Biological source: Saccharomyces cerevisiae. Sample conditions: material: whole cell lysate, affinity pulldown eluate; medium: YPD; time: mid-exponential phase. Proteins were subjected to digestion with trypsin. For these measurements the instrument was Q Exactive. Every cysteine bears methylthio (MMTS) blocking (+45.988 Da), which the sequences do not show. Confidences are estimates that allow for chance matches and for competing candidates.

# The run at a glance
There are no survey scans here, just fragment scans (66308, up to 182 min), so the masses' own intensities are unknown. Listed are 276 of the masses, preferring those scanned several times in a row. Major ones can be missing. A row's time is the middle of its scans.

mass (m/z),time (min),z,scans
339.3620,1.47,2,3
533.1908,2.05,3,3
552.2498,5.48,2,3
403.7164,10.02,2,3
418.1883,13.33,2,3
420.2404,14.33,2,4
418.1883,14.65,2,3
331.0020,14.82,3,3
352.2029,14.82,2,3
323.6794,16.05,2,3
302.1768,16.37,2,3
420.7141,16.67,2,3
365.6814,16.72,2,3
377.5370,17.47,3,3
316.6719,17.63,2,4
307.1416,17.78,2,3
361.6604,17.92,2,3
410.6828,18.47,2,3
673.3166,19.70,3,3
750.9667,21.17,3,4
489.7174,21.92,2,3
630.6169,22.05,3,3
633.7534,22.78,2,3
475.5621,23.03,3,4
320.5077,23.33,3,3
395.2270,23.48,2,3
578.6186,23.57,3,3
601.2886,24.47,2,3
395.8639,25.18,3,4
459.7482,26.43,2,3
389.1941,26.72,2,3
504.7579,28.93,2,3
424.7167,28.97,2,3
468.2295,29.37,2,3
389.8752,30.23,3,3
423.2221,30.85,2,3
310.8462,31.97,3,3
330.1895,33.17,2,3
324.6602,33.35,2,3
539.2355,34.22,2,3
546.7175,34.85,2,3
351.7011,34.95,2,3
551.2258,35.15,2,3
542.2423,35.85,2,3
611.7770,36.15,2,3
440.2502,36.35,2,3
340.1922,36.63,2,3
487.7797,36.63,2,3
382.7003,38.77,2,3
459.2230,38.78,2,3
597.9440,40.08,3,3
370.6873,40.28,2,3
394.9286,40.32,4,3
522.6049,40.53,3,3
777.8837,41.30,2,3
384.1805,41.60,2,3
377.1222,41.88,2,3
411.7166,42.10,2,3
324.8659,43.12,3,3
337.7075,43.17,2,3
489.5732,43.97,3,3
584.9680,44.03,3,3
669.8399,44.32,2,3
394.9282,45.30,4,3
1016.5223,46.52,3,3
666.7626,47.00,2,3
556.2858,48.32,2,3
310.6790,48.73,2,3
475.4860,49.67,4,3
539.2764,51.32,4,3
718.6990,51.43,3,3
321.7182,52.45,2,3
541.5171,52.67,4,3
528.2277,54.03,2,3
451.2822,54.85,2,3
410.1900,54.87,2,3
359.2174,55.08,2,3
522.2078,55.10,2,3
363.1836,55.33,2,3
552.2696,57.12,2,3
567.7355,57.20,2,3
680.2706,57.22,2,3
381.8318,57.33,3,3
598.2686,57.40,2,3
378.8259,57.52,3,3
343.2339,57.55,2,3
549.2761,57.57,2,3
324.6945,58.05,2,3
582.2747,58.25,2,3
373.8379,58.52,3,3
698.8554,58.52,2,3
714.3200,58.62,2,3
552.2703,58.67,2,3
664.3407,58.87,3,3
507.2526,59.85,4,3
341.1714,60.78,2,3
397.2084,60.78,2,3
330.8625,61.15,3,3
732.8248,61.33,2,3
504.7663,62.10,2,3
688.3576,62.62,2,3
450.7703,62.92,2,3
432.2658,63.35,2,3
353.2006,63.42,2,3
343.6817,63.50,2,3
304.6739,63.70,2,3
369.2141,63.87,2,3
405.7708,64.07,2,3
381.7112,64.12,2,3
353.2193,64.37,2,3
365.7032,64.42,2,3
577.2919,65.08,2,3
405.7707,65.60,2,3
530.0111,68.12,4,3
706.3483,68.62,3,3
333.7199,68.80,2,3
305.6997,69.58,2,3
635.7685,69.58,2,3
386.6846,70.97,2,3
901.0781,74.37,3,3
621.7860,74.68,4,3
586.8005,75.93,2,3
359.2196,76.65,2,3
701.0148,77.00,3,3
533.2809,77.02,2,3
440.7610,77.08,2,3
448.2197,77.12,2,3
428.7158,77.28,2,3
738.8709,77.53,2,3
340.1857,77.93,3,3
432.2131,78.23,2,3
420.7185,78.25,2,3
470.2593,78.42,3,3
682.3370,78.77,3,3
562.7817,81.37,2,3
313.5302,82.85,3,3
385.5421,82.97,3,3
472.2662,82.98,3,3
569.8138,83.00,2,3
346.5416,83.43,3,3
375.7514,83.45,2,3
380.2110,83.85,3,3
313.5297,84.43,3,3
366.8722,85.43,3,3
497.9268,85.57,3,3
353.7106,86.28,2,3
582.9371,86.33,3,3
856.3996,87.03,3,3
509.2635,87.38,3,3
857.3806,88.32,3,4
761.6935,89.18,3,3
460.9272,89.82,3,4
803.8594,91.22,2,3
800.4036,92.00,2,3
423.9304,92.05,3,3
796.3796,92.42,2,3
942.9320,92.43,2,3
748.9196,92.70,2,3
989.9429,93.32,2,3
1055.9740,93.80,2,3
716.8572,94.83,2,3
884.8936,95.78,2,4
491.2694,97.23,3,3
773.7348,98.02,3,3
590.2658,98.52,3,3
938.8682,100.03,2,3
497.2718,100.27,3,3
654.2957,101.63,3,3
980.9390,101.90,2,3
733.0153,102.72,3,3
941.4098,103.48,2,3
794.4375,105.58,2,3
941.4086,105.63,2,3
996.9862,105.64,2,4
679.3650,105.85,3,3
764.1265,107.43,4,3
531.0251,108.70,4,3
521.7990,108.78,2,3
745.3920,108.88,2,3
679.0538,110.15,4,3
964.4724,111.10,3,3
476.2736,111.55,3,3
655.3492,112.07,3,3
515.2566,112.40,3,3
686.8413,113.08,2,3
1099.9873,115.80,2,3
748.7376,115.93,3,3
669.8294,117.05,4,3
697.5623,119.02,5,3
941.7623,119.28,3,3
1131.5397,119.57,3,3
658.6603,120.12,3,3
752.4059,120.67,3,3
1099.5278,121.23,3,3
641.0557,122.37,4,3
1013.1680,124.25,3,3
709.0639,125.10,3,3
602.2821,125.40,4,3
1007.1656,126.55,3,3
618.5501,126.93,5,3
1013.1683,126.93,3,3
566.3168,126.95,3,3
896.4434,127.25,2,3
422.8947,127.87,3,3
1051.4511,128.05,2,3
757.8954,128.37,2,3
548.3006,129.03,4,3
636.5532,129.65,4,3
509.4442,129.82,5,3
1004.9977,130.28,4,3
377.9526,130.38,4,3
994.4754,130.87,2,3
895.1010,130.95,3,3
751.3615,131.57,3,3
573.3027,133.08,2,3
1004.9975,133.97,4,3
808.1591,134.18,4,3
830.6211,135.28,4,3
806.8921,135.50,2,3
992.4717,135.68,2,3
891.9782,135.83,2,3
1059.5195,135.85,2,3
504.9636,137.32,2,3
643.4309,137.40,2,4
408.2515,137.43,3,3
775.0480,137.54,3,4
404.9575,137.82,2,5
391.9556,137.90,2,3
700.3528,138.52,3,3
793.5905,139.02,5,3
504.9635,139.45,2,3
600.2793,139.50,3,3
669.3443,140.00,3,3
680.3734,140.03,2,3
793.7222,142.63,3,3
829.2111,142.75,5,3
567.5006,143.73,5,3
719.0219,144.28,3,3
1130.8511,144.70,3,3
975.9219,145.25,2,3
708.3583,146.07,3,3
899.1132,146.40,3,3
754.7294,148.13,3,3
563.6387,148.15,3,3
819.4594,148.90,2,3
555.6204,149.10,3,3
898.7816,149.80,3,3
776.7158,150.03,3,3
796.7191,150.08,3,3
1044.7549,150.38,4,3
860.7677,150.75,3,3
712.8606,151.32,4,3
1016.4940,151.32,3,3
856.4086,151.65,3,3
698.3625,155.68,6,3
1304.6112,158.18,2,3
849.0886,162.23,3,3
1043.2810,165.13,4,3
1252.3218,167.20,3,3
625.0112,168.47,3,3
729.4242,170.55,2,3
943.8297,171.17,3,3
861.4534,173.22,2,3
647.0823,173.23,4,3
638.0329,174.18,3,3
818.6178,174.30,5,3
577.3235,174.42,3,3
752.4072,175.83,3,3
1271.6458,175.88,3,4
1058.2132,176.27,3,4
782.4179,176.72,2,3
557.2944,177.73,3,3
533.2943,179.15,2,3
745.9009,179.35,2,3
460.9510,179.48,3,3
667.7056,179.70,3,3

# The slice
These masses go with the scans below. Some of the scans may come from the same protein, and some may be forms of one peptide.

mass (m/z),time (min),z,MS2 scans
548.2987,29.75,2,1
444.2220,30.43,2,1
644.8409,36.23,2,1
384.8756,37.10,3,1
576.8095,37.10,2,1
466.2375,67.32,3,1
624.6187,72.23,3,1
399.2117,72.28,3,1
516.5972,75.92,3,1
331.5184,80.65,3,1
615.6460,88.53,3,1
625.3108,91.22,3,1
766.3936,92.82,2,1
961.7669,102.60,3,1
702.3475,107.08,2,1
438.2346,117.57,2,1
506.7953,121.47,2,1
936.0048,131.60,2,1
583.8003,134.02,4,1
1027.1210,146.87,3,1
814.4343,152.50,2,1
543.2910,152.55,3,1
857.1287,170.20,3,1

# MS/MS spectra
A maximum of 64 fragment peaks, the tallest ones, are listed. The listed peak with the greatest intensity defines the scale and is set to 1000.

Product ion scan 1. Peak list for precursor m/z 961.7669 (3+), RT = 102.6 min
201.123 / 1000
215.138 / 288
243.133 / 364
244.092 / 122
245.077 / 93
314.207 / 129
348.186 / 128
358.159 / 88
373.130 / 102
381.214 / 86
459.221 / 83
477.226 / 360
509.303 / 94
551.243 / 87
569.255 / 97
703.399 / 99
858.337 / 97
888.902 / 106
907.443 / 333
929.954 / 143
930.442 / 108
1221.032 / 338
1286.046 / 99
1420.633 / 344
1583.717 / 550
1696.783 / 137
Peak assignments:
201.123  b2
215.138  internal IE-CO
243.133  internal IE
244.092  internal EN
245.077  internal ED
314.207  b3
348.186  y3
358.159  internal IED
459.221  y4-H2O
477.226  y4
703.399  y6
1221.032  y20²⁺
1420.633  y12
1583.717  y13
1696.783  y14
What it could be:
* TVIEDENEEQIYDDEDKDLIESNK [highly likely]
From: Origin recognition complex subunit 1 (ORC1, P54784)

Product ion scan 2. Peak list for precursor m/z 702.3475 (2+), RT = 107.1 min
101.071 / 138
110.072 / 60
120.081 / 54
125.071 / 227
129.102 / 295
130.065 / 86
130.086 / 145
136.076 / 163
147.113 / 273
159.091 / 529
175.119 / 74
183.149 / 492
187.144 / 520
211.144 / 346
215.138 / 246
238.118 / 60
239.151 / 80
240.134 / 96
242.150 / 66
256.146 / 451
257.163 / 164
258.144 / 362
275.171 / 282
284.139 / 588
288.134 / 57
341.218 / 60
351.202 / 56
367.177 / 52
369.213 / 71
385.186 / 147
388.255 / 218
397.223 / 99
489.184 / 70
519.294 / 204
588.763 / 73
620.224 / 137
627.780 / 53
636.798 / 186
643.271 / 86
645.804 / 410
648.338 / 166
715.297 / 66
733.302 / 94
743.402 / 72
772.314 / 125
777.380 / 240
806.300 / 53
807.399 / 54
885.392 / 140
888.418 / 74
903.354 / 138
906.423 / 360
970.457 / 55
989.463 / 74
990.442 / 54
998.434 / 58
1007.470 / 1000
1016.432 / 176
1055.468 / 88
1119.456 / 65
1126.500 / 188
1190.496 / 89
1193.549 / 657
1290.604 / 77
Peak assignments:
101.071  imm Q
129.102  y1-H2O
130.086  y1-NH3
147.113  y1
159.091  imm W
183.149  a2
211.144  b2
242.150  internal IQ
256.146  internal PW-CO
257.163  y2-H2O
258.144  y2-NH3
275.171  y2
284.139  internal PW
288.134  internal WT
367.177  internal PWT-H2O
385.186  internal PWT
388.255  y3
397.223  b3
489.184  internal TEEE
519.294  y4
588.763  y9-NH3²⁺
636.798  y10-H2O²⁺
643.271  internal PWTEE
645.804  y10²⁺
648.338  y5
772.314  internal PWTEEE
777.380  y6
885.392  b7
888.418  y7-H2O
906.423  y7
989.463  y8-H2O
990.442  y8-NH3
998.434  b8-H2O
1007.470  y8
1016.432  b8
1193.549  y9
1290.604  y10
What it could be:
* LPWTEEEMIQK [almost certain]
From: 2-dehydropantoate 2-reductase (PAN5, P38787)

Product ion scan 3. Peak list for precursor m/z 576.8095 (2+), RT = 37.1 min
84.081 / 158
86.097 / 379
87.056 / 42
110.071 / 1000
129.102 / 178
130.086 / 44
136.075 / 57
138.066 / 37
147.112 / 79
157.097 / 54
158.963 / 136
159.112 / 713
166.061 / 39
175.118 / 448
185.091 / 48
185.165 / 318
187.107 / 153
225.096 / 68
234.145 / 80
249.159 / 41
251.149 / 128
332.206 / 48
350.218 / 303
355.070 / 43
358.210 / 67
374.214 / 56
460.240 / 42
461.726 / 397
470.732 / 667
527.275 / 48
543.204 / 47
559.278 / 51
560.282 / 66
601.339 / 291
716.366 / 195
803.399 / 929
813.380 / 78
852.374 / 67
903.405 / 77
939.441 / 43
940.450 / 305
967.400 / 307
Peak assignments:
86.097  imm L/I
87.056  imm N
110.071  imm H
175.118  y1
185.165  a2
225.096  internal HS
251.149  internal LH
332.206  b3-H2O
350.218  b3
374.214  y3
461.726  y8-H2O²⁺
470.732  y8²⁺
527.275  y9²⁺
601.339  y5
716.366  y6
803.399  y7
940.450  y8
What it could be:
* VLHSDNIAQR [almost certain]
From: Protein DOM34 (DOM34, P33309)

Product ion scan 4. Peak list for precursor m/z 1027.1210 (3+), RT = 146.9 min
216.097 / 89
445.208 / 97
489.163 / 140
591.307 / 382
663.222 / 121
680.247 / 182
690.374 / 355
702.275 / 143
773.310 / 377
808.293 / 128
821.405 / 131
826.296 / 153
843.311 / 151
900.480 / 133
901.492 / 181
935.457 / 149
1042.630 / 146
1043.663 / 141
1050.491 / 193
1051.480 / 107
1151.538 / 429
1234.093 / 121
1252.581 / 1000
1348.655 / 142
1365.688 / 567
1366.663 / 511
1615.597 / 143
Peak assignments:
489.163  internal PEM(ox)D
591.307  y5
663.222  b6-NH3
680.247  b6
690.374  y6
702.275  internal PEM(ox)DVN
821.405  y7
826.296  b7-NH3
843.311  b7
935.457  y8
1050.491  y9
1151.538  y10
1252.581  y11
1348.655  y12-NH3
1615.597  b14
What it could be:
* YSGNEEYPEM(ox)DVNAVLTTDNMVSEVTR [highly likely]
From: 2-dehydropantoate 2-reductase (PAN5, P38787)

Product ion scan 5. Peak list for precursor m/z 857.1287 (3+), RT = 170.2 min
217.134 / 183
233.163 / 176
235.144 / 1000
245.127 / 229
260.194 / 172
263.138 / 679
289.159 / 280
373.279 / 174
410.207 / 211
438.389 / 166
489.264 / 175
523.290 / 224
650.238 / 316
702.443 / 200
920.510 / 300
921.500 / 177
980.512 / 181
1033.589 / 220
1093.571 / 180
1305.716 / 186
Peak assignments:
235.144  a2
245.127  b2-H2O
260.194  y2
263.138  b2
373.279  y3
410.207  b3
523.290  b4
702.443  y6
920.510  y8
1033.589  y9
1305.716  y13
What it could be:
* YVFLLDPMLATGGSAIM(ox)ATEVLIK [highly likely]
From: Uracil phosphoribosyltransferase (FUR1, P18562)

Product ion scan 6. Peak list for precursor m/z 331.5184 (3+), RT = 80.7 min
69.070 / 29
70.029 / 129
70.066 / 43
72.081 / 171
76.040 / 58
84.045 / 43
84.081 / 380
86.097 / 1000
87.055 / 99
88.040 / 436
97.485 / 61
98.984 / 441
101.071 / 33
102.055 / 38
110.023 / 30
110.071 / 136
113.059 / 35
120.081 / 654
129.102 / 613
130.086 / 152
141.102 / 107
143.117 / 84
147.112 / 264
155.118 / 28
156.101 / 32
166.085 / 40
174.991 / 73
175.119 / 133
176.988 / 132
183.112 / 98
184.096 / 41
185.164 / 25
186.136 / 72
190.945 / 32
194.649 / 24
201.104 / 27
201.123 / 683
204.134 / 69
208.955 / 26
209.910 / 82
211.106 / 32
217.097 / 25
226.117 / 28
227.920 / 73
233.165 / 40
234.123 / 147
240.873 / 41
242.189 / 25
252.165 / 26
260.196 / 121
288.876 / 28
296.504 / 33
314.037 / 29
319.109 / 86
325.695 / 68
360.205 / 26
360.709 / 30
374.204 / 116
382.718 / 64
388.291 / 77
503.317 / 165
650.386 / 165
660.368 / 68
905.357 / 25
Peak assignments:
84.081  imm K-NH3
86.097  imm L/I
87.055  imm N
88.040  a1
120.081  imm F
129.102  y1-H2O
130.086  y1-NH3
147.112  y1
186.136  y3-NH3²⁺
194.649  y3²⁺
201.123  a2
211.106  b2-H2O
252.165  y4²⁺
260.196  y2
325.695  y5²⁺
374.204  y6-NH3²⁺
382.718  y6²⁺
388.291  y3
503.317  y4
650.386  y5
What it could be:
* DLNFDKLK [almost certain]
From: Protein DOM34 (DOM34, P33309)

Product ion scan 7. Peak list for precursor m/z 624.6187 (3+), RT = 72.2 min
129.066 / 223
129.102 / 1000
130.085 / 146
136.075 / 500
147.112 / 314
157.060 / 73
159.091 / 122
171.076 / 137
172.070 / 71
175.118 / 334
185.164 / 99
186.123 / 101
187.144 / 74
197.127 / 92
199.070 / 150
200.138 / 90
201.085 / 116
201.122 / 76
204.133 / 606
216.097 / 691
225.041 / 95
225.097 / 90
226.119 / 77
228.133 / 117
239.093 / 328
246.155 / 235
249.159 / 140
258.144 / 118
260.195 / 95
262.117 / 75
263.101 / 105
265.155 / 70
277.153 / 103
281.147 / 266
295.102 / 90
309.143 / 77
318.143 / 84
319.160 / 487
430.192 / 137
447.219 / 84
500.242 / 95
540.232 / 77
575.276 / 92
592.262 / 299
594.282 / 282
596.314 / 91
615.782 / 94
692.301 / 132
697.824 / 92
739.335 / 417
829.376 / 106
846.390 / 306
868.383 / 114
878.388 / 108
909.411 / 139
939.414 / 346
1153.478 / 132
Peak assignments:
129.102  y1-H2O
130.085  y1-NH3
147.112  y1
186.123  y2-H2O
199.070  b2-NH3
204.133  y2
216.097  b2
319.160  y3
430.192  y4-NH3
447.219  y4
594.282  y5
697.824  y12²⁺
909.411  y8
1153.478  y10
What it could be:
* TNFDLKDENSNFQN(deam)GK [almost certain]
From: Ribonuclease 3 (RNT1, Q02555)

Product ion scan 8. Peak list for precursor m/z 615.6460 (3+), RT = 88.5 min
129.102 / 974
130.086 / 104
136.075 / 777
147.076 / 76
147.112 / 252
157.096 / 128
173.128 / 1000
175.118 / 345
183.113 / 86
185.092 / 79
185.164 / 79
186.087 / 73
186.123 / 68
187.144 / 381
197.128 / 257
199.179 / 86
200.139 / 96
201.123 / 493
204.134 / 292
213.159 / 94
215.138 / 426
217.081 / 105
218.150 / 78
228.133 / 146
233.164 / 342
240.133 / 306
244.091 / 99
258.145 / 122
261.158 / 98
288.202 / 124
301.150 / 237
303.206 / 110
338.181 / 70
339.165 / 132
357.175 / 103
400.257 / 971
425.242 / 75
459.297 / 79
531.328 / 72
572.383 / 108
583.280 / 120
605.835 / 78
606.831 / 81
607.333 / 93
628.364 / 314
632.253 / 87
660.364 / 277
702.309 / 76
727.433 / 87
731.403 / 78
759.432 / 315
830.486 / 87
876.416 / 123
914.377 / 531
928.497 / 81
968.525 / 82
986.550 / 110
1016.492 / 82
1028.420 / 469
Peak assignments:
129.102  a2
130.086  y1-NH3
147.112  y1
157.096  b2
186.123  y2-H2O
204.134  y2
240.133  b3-H2O
258.145  b3
301.150  internal SNV
303.206  y3
400.257  y4
628.364  y6
727.433  y7
928.497  y9
What it could be:
* GVTVTDESGASNVDIPVGK [almost certain]
From: Protein DOM34 (DOM34, P33309)

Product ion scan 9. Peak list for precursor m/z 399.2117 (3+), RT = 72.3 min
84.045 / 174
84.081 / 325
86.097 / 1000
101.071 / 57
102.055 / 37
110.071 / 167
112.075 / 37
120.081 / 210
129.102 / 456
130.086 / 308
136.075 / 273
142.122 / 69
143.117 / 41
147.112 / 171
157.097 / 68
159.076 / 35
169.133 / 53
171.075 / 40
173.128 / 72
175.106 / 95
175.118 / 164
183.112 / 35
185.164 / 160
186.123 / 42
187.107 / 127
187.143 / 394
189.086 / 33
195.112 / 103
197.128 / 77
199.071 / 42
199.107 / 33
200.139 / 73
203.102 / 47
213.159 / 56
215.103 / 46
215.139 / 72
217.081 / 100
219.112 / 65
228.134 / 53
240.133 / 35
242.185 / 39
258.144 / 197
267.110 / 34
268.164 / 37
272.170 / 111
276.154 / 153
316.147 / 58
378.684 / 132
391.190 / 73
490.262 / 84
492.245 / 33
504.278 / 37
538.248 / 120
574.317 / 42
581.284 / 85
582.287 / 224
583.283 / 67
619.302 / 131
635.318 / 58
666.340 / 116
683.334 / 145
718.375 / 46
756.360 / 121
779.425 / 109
Peak assignments:
84.045  imm E-H2O
84.081  imm K-NH3
86.097  imm L/I
102.055  imm E
120.081  imm F
129.102  y1-H2O
130.086  y1-NH3
147.112  y1
175.106  a2
203.102  b2
258.144  y2-H2O
276.154  y2
316.147  internal TDV
504.278  internal LKFD
538.248  y4
666.340  y5
779.425  y6
What it could be:
* TTDVLKFDEK [almost certain]
From: Protein DOM34 (DOM34, P33309)

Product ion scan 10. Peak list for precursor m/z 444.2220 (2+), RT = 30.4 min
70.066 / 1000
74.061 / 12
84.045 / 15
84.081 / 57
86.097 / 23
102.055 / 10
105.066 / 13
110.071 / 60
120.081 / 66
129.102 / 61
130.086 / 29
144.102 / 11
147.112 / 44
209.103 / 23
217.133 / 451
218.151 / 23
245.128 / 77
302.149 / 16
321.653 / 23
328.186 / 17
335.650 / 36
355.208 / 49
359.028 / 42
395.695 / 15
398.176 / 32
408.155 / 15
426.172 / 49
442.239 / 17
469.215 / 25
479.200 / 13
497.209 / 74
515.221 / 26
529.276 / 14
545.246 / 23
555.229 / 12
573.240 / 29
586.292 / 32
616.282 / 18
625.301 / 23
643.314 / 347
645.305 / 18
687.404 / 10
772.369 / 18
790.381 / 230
Peak assignments:
84.081  imm K-NH3
86.097  imm L/I
120.081  imm F
129.102  y1-H2O
130.086  y1-NH3
147.112  y1
217.133  a2
218.151  y2
245.128  b2
625.301  y5-H2O
643.314  y5
What it could be:
* MLDFYAK [more likely than not]
From: Ribonuclease 3 (RNT1, Q02555), if the peptide is right

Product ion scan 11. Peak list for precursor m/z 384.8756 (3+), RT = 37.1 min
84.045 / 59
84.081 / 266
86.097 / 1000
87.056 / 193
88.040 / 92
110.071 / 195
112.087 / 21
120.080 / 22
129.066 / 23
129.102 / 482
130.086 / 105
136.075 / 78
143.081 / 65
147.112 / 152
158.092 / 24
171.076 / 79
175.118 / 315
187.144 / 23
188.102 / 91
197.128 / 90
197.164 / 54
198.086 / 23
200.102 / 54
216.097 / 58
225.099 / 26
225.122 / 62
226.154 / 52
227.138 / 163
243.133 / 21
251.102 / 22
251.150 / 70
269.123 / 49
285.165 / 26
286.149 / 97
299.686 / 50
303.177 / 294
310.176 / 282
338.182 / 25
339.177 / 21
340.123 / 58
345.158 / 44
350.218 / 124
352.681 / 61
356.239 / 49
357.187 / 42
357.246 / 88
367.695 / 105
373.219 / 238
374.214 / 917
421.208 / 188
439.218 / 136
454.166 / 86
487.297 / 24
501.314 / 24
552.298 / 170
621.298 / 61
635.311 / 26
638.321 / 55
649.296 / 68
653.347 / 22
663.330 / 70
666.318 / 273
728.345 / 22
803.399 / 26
The same neutral mass as scan 3, in a different charge state and at about the same time. Shared peaks include that scan's b3, y1, y3 and y7.
Peak assignments:
84.045  imm Q-NH3
86.097  imm L/I
87.056  imm N
88.040  imm D
110.071  imm H
112.087  imm R-NH3
158.092  y1-NH3
175.118  y1
200.102  internal AQ
225.099  internal HS
251.150  internal LH
285.165  y2-H2O
286.149  y2-NH3
303.177  y2
338.182  internal LHS
340.123  internal HSD
350.218  b3
357.187  y3-NH3
374.214  y3
454.166  internal HSDN
487.297  y4
638.321  a6
649.296  b6-NH3
666.318  b6
803.399  y7
What it could be:
* VLHSDNIAQR [almost certain]
From: Protein DOM34 (DOM34, P33309)

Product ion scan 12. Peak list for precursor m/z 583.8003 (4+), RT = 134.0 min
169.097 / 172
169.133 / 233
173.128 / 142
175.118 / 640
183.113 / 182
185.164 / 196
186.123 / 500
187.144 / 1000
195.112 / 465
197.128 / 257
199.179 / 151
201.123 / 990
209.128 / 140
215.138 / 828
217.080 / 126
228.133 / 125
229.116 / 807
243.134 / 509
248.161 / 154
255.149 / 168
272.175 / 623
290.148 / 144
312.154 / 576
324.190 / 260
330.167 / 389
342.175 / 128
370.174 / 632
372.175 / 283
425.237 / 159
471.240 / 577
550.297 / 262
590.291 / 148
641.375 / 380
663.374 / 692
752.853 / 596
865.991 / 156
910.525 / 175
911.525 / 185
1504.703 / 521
Peak assignments:
175.118  y1
201.123  a2
229.116  b2
290.148  y2
312.154  b3-H2O
330.167  b3
425.237  b4-H2O
550.297  y4
663.374  y5
752.853  y12²⁺
1504.703  y12
What it could be:
* IDTILSGKPEEEGYHLFLDR [highly likely]
From: Factor arrest protein 8 (FAR8, Q05040)

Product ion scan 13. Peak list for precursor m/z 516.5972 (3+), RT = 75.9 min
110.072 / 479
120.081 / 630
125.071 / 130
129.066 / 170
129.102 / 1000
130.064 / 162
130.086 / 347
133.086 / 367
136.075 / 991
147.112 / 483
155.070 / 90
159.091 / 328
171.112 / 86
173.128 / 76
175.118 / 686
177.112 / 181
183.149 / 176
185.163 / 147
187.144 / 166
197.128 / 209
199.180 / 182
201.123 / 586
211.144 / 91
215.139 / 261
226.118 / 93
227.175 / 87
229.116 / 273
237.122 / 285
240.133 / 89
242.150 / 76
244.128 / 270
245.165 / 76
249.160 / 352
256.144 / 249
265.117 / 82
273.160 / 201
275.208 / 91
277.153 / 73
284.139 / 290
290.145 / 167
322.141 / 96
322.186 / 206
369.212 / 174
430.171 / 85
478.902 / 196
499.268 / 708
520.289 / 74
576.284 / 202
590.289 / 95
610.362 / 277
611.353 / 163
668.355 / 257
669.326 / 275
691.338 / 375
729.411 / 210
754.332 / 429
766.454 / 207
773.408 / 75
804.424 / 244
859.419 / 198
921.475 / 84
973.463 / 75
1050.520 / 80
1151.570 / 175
Against scan 2, the neutral mass is about 144.09 Da heavier. Shared peaks include that scan's b2 and y1. Moved by the same mass: that scan's y6 to 921.475 (y7 here), y7 to 1050.520 (y8 here), y8 to 1151.570 (y9 here).
Peak assignments:
129.102  y1-H2O
130.086  y1-NH3
147.112  y1
159.091  imm W
183.149  a2
211.144  b2
275.208  y2
478.902  y11³⁺
576.284  y9²⁺
669.326  y10²⁺
921.475  y7
1050.520  y8
1151.570  y9
What it could be:
* LPWTEEEM(ox)IQKK [highly likely]
From: 2-dehydropantoate 2-reductase (PAN5, P38787)

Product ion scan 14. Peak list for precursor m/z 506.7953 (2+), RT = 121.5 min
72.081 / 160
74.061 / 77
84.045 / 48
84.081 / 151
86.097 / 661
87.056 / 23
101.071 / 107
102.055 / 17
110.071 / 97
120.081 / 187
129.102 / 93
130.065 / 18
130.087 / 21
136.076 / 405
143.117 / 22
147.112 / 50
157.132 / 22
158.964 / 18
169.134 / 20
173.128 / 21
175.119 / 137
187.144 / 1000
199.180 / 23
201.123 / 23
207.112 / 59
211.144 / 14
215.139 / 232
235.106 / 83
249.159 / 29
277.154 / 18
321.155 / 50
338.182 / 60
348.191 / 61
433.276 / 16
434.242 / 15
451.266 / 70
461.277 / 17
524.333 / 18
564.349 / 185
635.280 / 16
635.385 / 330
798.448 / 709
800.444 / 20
Peak assignments:
74.061  a1
86.097  imm L/I
136.076  imm Y
175.119  y1
187.144  a2
207.112  internal YA-CO
215.139  b2
235.106  internal YA
249.159  internal LY-CO
277.154  internal LY
321.155  y2-NH3
338.182  y2
348.191  internal LYA
434.242  y3-NH3
451.266  y3
461.277  internal LYAL
564.349  y4
635.385  y5
798.448  y6
What it could be:
* TLYALLYR [almost certain]
From: Serine/threonine-protein kinase GIN4 (GIN4, Q12263)

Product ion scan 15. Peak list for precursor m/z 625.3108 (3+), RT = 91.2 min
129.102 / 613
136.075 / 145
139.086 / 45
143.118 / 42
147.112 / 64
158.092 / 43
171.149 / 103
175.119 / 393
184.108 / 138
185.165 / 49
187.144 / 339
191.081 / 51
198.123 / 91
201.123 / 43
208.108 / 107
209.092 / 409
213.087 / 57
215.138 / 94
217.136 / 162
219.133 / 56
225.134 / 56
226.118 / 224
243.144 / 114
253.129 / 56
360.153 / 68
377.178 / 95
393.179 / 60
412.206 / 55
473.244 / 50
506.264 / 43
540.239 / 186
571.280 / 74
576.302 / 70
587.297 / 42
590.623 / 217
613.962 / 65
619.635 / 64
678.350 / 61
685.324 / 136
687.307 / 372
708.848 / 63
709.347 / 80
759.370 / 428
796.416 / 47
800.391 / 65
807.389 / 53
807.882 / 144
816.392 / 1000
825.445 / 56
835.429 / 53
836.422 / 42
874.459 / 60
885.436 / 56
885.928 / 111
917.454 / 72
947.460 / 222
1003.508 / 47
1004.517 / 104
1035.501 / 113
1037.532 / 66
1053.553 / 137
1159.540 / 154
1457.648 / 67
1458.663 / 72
Peak assignments:
136.075  imm Y
158.092  y1-NH3
175.119  y1
213.087  internal PD
225.134  b2-H2O
226.118  b2-NH3
243.144  b2
360.153  y3-NH3
377.178  y3
473.244  internal NTTR
540.239  y4
587.297  y14³⁺
619.635  prec-NH3³⁺
687.307  y5
708.848  y11²⁺
709.347  y11²⁺ 13C
759.370  y12²⁺
800.391  y6
807.389  y13-H2O²⁺
807.882  y13-NH3²⁺
816.392  y13²⁺
947.460  y7
1159.540  y9
What it could be:
* NKNTTRPDFIFYSDR [almost certain]
From: Uracil phosphoribosyltransferase (FUR1, P18562)

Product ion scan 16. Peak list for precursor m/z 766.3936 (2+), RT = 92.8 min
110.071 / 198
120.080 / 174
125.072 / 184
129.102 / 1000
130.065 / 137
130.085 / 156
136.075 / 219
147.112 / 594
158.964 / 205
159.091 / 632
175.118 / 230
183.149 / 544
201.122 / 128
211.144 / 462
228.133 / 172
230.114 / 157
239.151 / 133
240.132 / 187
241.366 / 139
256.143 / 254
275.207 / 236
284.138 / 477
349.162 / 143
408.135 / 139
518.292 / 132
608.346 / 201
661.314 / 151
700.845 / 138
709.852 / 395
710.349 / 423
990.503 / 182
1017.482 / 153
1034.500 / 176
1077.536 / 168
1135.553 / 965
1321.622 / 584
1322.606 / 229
Against scan 13, the neutral mass is about 16.00 Da lighter. The peaks in common include that scan's b2, y1 and y2. Shifted by that mass, divided by the ion's charge: scan 13's y8 to 1034.500, y9 to 1135.553, y10²⁺ to 661.314.
Peak assignments:
129.102  y1-H2O
130.085  y1-NH3
147.112  y1
159.091  imm W
183.149  a2
211.144  b2
256.143  internal PW-CO
275.207  y2
284.138  internal PW
661.314  y10²⁺
700.845  y11-H2O²⁺
709.852  y11²⁺
710.349  y11²⁺ 13C
1017.482  y8-NH3
1034.500  y8
1135.553  y9
1321.622  y10
What it could be:
* LPWTEEEMIQKK [almost certain]
From: 2-dehydropantoate 2-reductase (PAN5, P38787)

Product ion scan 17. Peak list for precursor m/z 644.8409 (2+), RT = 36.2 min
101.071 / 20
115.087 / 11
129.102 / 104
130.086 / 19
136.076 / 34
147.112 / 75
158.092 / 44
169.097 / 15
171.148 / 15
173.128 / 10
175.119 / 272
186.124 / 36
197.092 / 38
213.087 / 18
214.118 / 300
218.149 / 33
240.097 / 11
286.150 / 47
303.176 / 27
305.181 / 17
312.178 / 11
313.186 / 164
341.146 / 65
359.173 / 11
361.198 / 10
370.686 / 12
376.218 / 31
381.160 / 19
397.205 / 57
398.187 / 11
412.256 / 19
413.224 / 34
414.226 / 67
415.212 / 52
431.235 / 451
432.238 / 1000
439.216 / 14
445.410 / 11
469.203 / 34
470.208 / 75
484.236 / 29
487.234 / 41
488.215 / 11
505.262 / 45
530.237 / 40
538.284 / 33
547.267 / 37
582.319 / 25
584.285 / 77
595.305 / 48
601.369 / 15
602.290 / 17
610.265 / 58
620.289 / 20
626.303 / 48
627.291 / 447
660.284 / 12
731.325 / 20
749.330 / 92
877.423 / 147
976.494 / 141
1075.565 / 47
Peak assignments:
129.102  y1-H2O
130.086  y1-NH3
147.112  y1
186.124  a2
197.092  b2-NH3
214.118  b2
218.149  y2
305.181  y3
313.186  b3
376.218  y4
412.256  b4
439.216  y8²⁺
484.236  b9-NH3²⁺
505.262  y5
538.284  y10²⁺
595.305  y11²⁺
620.289  y6
731.325  y7-H2O
749.330  y7
877.423  y8
976.494  y9
1075.565  y10
What it could be:
* VNVVKEDEASAK [almost certain]
From: LETM1 domain-containing protein YLH47, mitochondrial (YLH47, Q06493)

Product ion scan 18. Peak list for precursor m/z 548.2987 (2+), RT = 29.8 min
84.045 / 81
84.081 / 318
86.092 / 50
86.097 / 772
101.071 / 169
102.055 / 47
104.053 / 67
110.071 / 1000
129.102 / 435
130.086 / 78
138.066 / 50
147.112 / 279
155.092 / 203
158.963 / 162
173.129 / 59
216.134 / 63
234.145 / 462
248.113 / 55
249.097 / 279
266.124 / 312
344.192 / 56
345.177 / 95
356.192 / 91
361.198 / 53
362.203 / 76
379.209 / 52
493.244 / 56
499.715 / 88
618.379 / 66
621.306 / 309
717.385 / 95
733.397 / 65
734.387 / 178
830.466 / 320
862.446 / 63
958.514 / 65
Peak assignments:
84.045  imm Q-NH3
84.081  imm K-NH3
86.097  imm L/I
101.071  imm Q
110.071  imm H
129.102  y1-H2O
130.086  y1-NH3
147.112  y1
216.134  y2-H2O
234.145  y2
248.113  b2-H2O
249.097  b2-NH3
266.124  b2
344.192  y3-H2O
345.177  y3-NH3
356.192  internal QLN
361.198  b3-H2O
362.203  y3
379.209  b3
493.244  b4
621.306  b5
717.385  y6
734.387  b6
830.466  y7
862.446  b7
958.514  y8
What it could be:
* HQLNQIQSK [almost certain]
From: Factor arrest protein 8 (FAR8, Q05040)

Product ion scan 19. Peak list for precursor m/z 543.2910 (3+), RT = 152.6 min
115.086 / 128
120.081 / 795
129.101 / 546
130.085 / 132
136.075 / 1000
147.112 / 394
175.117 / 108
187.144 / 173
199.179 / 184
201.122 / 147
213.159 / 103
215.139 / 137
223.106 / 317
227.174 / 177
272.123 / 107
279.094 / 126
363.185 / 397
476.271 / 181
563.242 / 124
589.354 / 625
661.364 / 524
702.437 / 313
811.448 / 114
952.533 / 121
Peak assignments:
115.086  a2
129.101  y1-H2O
130.085  y1-NH3
136.075  imm Y
147.112  y1
187.144  internal LT-CO
199.179  internal LL-CO
201.122  internal IS
215.139  internal LT
227.174  internal LL
272.123  b3
363.185  y3
476.271  y4
563.242  b6
589.354  y5
702.437  y6
952.533  y8
What it could be:
* AAEYGAISYLLLTDK [almost certain]
From: Protein DOM34 (DOM34, P33309)

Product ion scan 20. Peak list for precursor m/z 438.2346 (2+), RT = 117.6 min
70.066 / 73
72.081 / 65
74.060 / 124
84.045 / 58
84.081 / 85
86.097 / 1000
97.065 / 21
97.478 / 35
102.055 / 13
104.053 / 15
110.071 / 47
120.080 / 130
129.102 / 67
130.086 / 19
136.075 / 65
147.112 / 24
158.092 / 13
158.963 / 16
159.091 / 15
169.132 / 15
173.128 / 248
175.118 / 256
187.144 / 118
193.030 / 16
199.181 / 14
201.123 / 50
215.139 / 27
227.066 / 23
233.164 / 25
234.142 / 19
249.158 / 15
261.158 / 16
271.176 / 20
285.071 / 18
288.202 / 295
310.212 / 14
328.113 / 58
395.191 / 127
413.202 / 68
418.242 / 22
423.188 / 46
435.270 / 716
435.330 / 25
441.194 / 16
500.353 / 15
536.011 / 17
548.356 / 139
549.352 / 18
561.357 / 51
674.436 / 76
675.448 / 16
Peak assignments:
74.060  imm T
84.045  a1
86.097  imm L/I
120.080  imm F
158.092  y1-NH3
175.118  y1
187.144  internal TL-CO
215.139  internal TL
227.066  b2
233.164  internal LF-CO
261.158  internal LF
271.176  y2-NH3
288.202  y2
328.113  b3
413.202  a4
418.242  y3-NH3
423.188  b4-H2O
435.270  y3
441.194  b4
548.356  y4
What it could be:
* (pyro)-QDTLFLR [almost certain]
From: 2-dehydropantoate 2-reductase (PAN5, P38787)

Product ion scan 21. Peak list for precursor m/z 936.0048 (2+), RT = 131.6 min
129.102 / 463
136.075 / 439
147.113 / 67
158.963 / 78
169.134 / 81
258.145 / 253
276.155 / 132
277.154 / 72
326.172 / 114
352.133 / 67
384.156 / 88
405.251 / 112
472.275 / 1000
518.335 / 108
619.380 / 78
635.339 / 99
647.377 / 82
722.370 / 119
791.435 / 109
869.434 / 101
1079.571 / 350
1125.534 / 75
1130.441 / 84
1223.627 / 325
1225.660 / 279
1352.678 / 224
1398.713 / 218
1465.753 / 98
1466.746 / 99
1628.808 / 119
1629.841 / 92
Peak assignments:
129.102  y1-H2O
136.075  imm Y
147.113  y1
258.145  y2-H2O
276.155  y2
277.154  internal LY
326.172  internal PVE
405.251  b3
472.275  y4
518.335  b4
619.380  a5
635.339  y5
647.377  b5
722.370  y6
791.435  b7
869.434  y7
1079.571  y9
1223.627  y11
1352.678  y12
1398.713  b12
1465.753  y13
1466.746  y13 13C
1628.808  y14
What it could be:
* KLYLEGSPIFSYPVEK at M+1 [almost certain]
From: 2-dehydropantoate 2-reductase (PAN5, P38787)

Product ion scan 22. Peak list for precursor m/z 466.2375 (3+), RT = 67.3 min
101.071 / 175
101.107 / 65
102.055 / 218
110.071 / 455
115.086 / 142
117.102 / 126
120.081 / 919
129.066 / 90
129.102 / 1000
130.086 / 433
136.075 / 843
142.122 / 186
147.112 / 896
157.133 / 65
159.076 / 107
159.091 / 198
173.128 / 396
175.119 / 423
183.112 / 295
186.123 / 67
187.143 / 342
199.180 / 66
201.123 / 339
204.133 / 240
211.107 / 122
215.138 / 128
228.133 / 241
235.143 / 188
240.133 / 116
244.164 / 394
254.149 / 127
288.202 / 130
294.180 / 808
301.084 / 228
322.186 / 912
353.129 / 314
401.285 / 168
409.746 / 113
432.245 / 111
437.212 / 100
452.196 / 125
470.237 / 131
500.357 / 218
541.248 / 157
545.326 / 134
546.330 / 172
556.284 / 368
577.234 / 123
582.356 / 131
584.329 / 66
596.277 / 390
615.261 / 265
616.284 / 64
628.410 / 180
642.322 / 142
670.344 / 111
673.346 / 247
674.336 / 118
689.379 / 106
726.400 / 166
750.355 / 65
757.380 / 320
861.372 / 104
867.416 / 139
Peak assignments:
110.071  imm H
120.081  imm F
175.119  y1
187.143  a2
215.138  b2
322.186  y2
437.212  y3
673.346  y5
867.416  y7
What it could be:
* LTDSLGHHVDFR [almost certain]
From: Heat shock protein 78, mitochondrial (HSP78, P33416)

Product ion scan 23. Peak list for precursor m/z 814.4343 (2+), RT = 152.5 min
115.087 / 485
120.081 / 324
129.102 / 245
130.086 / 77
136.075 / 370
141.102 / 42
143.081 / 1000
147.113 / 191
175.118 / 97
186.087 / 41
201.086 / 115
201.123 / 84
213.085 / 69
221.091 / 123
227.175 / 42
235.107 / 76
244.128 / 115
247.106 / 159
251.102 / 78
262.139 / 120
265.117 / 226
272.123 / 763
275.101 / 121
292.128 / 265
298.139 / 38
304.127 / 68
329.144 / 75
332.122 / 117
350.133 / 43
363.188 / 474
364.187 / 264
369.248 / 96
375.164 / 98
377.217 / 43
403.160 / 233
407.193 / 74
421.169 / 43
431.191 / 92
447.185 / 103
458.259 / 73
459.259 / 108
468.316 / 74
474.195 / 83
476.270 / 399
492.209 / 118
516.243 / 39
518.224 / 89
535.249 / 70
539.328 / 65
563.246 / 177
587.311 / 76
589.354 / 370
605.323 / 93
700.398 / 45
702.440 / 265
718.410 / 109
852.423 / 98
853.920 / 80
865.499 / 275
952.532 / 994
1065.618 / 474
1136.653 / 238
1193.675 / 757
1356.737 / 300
The same neutral mass as scan 19, at another charge and at about the same time. Recurring here: that scan's b3, b6, y1, y3, y4, y5, y6 and y8.
Peak assignments:
115.087  a2
129.102  y1-H2O
130.086  y1-NH3
136.075  imm Y
143.081  b2
147.113  y1
201.086  internal AE
201.123  internal IS
221.091  internal YG
227.175  internal LL
244.128  a3
251.102  internal SY
262.139  y2
272.123  b3
292.128  internal YGA
332.122  internal EYG-H2O
350.133  internal EYG
363.188  y3
364.187  internal ISY
421.169  internal AEYG
458.259  y4-H2O
474.195  b5-H2O
476.270  y4
492.209  b5
535.249  a6
563.246  b6
589.354  y5
702.440  y6
865.499  y7
952.532  y8
1065.618  y9
1136.653  y10
1193.675  y11
1356.737  y12
What it could be:
* AAEYGAISYLLLTDK [almost certain]
From: Protein DOM34 (DOM34, P33309)

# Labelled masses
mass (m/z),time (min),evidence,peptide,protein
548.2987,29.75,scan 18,HQLNQIQSK,FAR8
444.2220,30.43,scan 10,MLDFYAK (uncertain),"RNT1, if the peptide is right"
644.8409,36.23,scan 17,VNVVKEDEASAK,YLH47
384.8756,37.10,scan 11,VLHSDNIAQR,DOM34
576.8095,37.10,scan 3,VLHSDNIAQR,DOM34
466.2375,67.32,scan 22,LTDSLGHHVDFR,HSP78
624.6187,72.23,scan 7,TNFDLKDENSNFQN(deam)GK,RNT1
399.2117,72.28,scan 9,TTDVLKFDEK,DOM34
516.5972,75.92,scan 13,LPWTEEEM(ox)IQKK,PAN5
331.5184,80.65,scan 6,DLNFDKLK,DOM34
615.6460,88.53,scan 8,GVTVTDESGASNVDIPVGK,DOM34
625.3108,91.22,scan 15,NKNTTRPDFIFYSDR,FUR1
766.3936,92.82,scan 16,LPWTEEEMIQKK,PAN5
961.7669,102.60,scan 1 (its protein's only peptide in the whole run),TVIEDENEEQIYDDEDKDLIESNK,ORC1 (rests on one peptide)
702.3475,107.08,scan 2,LPWTEEEMIQK,PAN5
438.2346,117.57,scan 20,(pyro)-QDTLFLR,PAN5
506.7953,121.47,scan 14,TLYALLYR,GIN4
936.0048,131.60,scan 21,KLYLEGSPIFSYPVEK at M+1,PAN5
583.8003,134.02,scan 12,IDTILSGKPEEEGYHLFLDR,FAR8
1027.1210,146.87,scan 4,YSGNEEYPEM(ox)DVNAVLTTDNMVSEVTR,PAN5
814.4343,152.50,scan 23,AAEYGAISYLLLTDK,DOM34
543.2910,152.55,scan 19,AAEYGAISYLLLTDK,DOM34
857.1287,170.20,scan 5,YVFLLDPMLATGGSAIM(ox)ATEVLIK,FUR1

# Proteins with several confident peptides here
- Scans 2, 4, 13, 16, 20 and 21: 5 peptides of 2-dehydropantoate 2-reductase (PAN5, P38787). These scans cover residues 58-73, 171-182, 278-304 and 319-325 of its 379 residues.
- Scans 3, 6, 8, 9, 11, 19 and 23: 5 peptides of Protein DOM34 (DOM34, P33309). These scans cover residues 85-103, 178-187, 202-209 and 308-332 of its 386 residues.
- Scans 5 and 15: 2 peptides of Uracil phosphoribosyltransferase (FUR1, P18562). These scans cover residues 27-41 and 132-155 of its 216 residues.
- Scans 12 and 18: 2 peptides of Factor arrest protein 8 (FAR8, Q05040). These scans cover residues 58-66 and 389-408 of its 523 residues.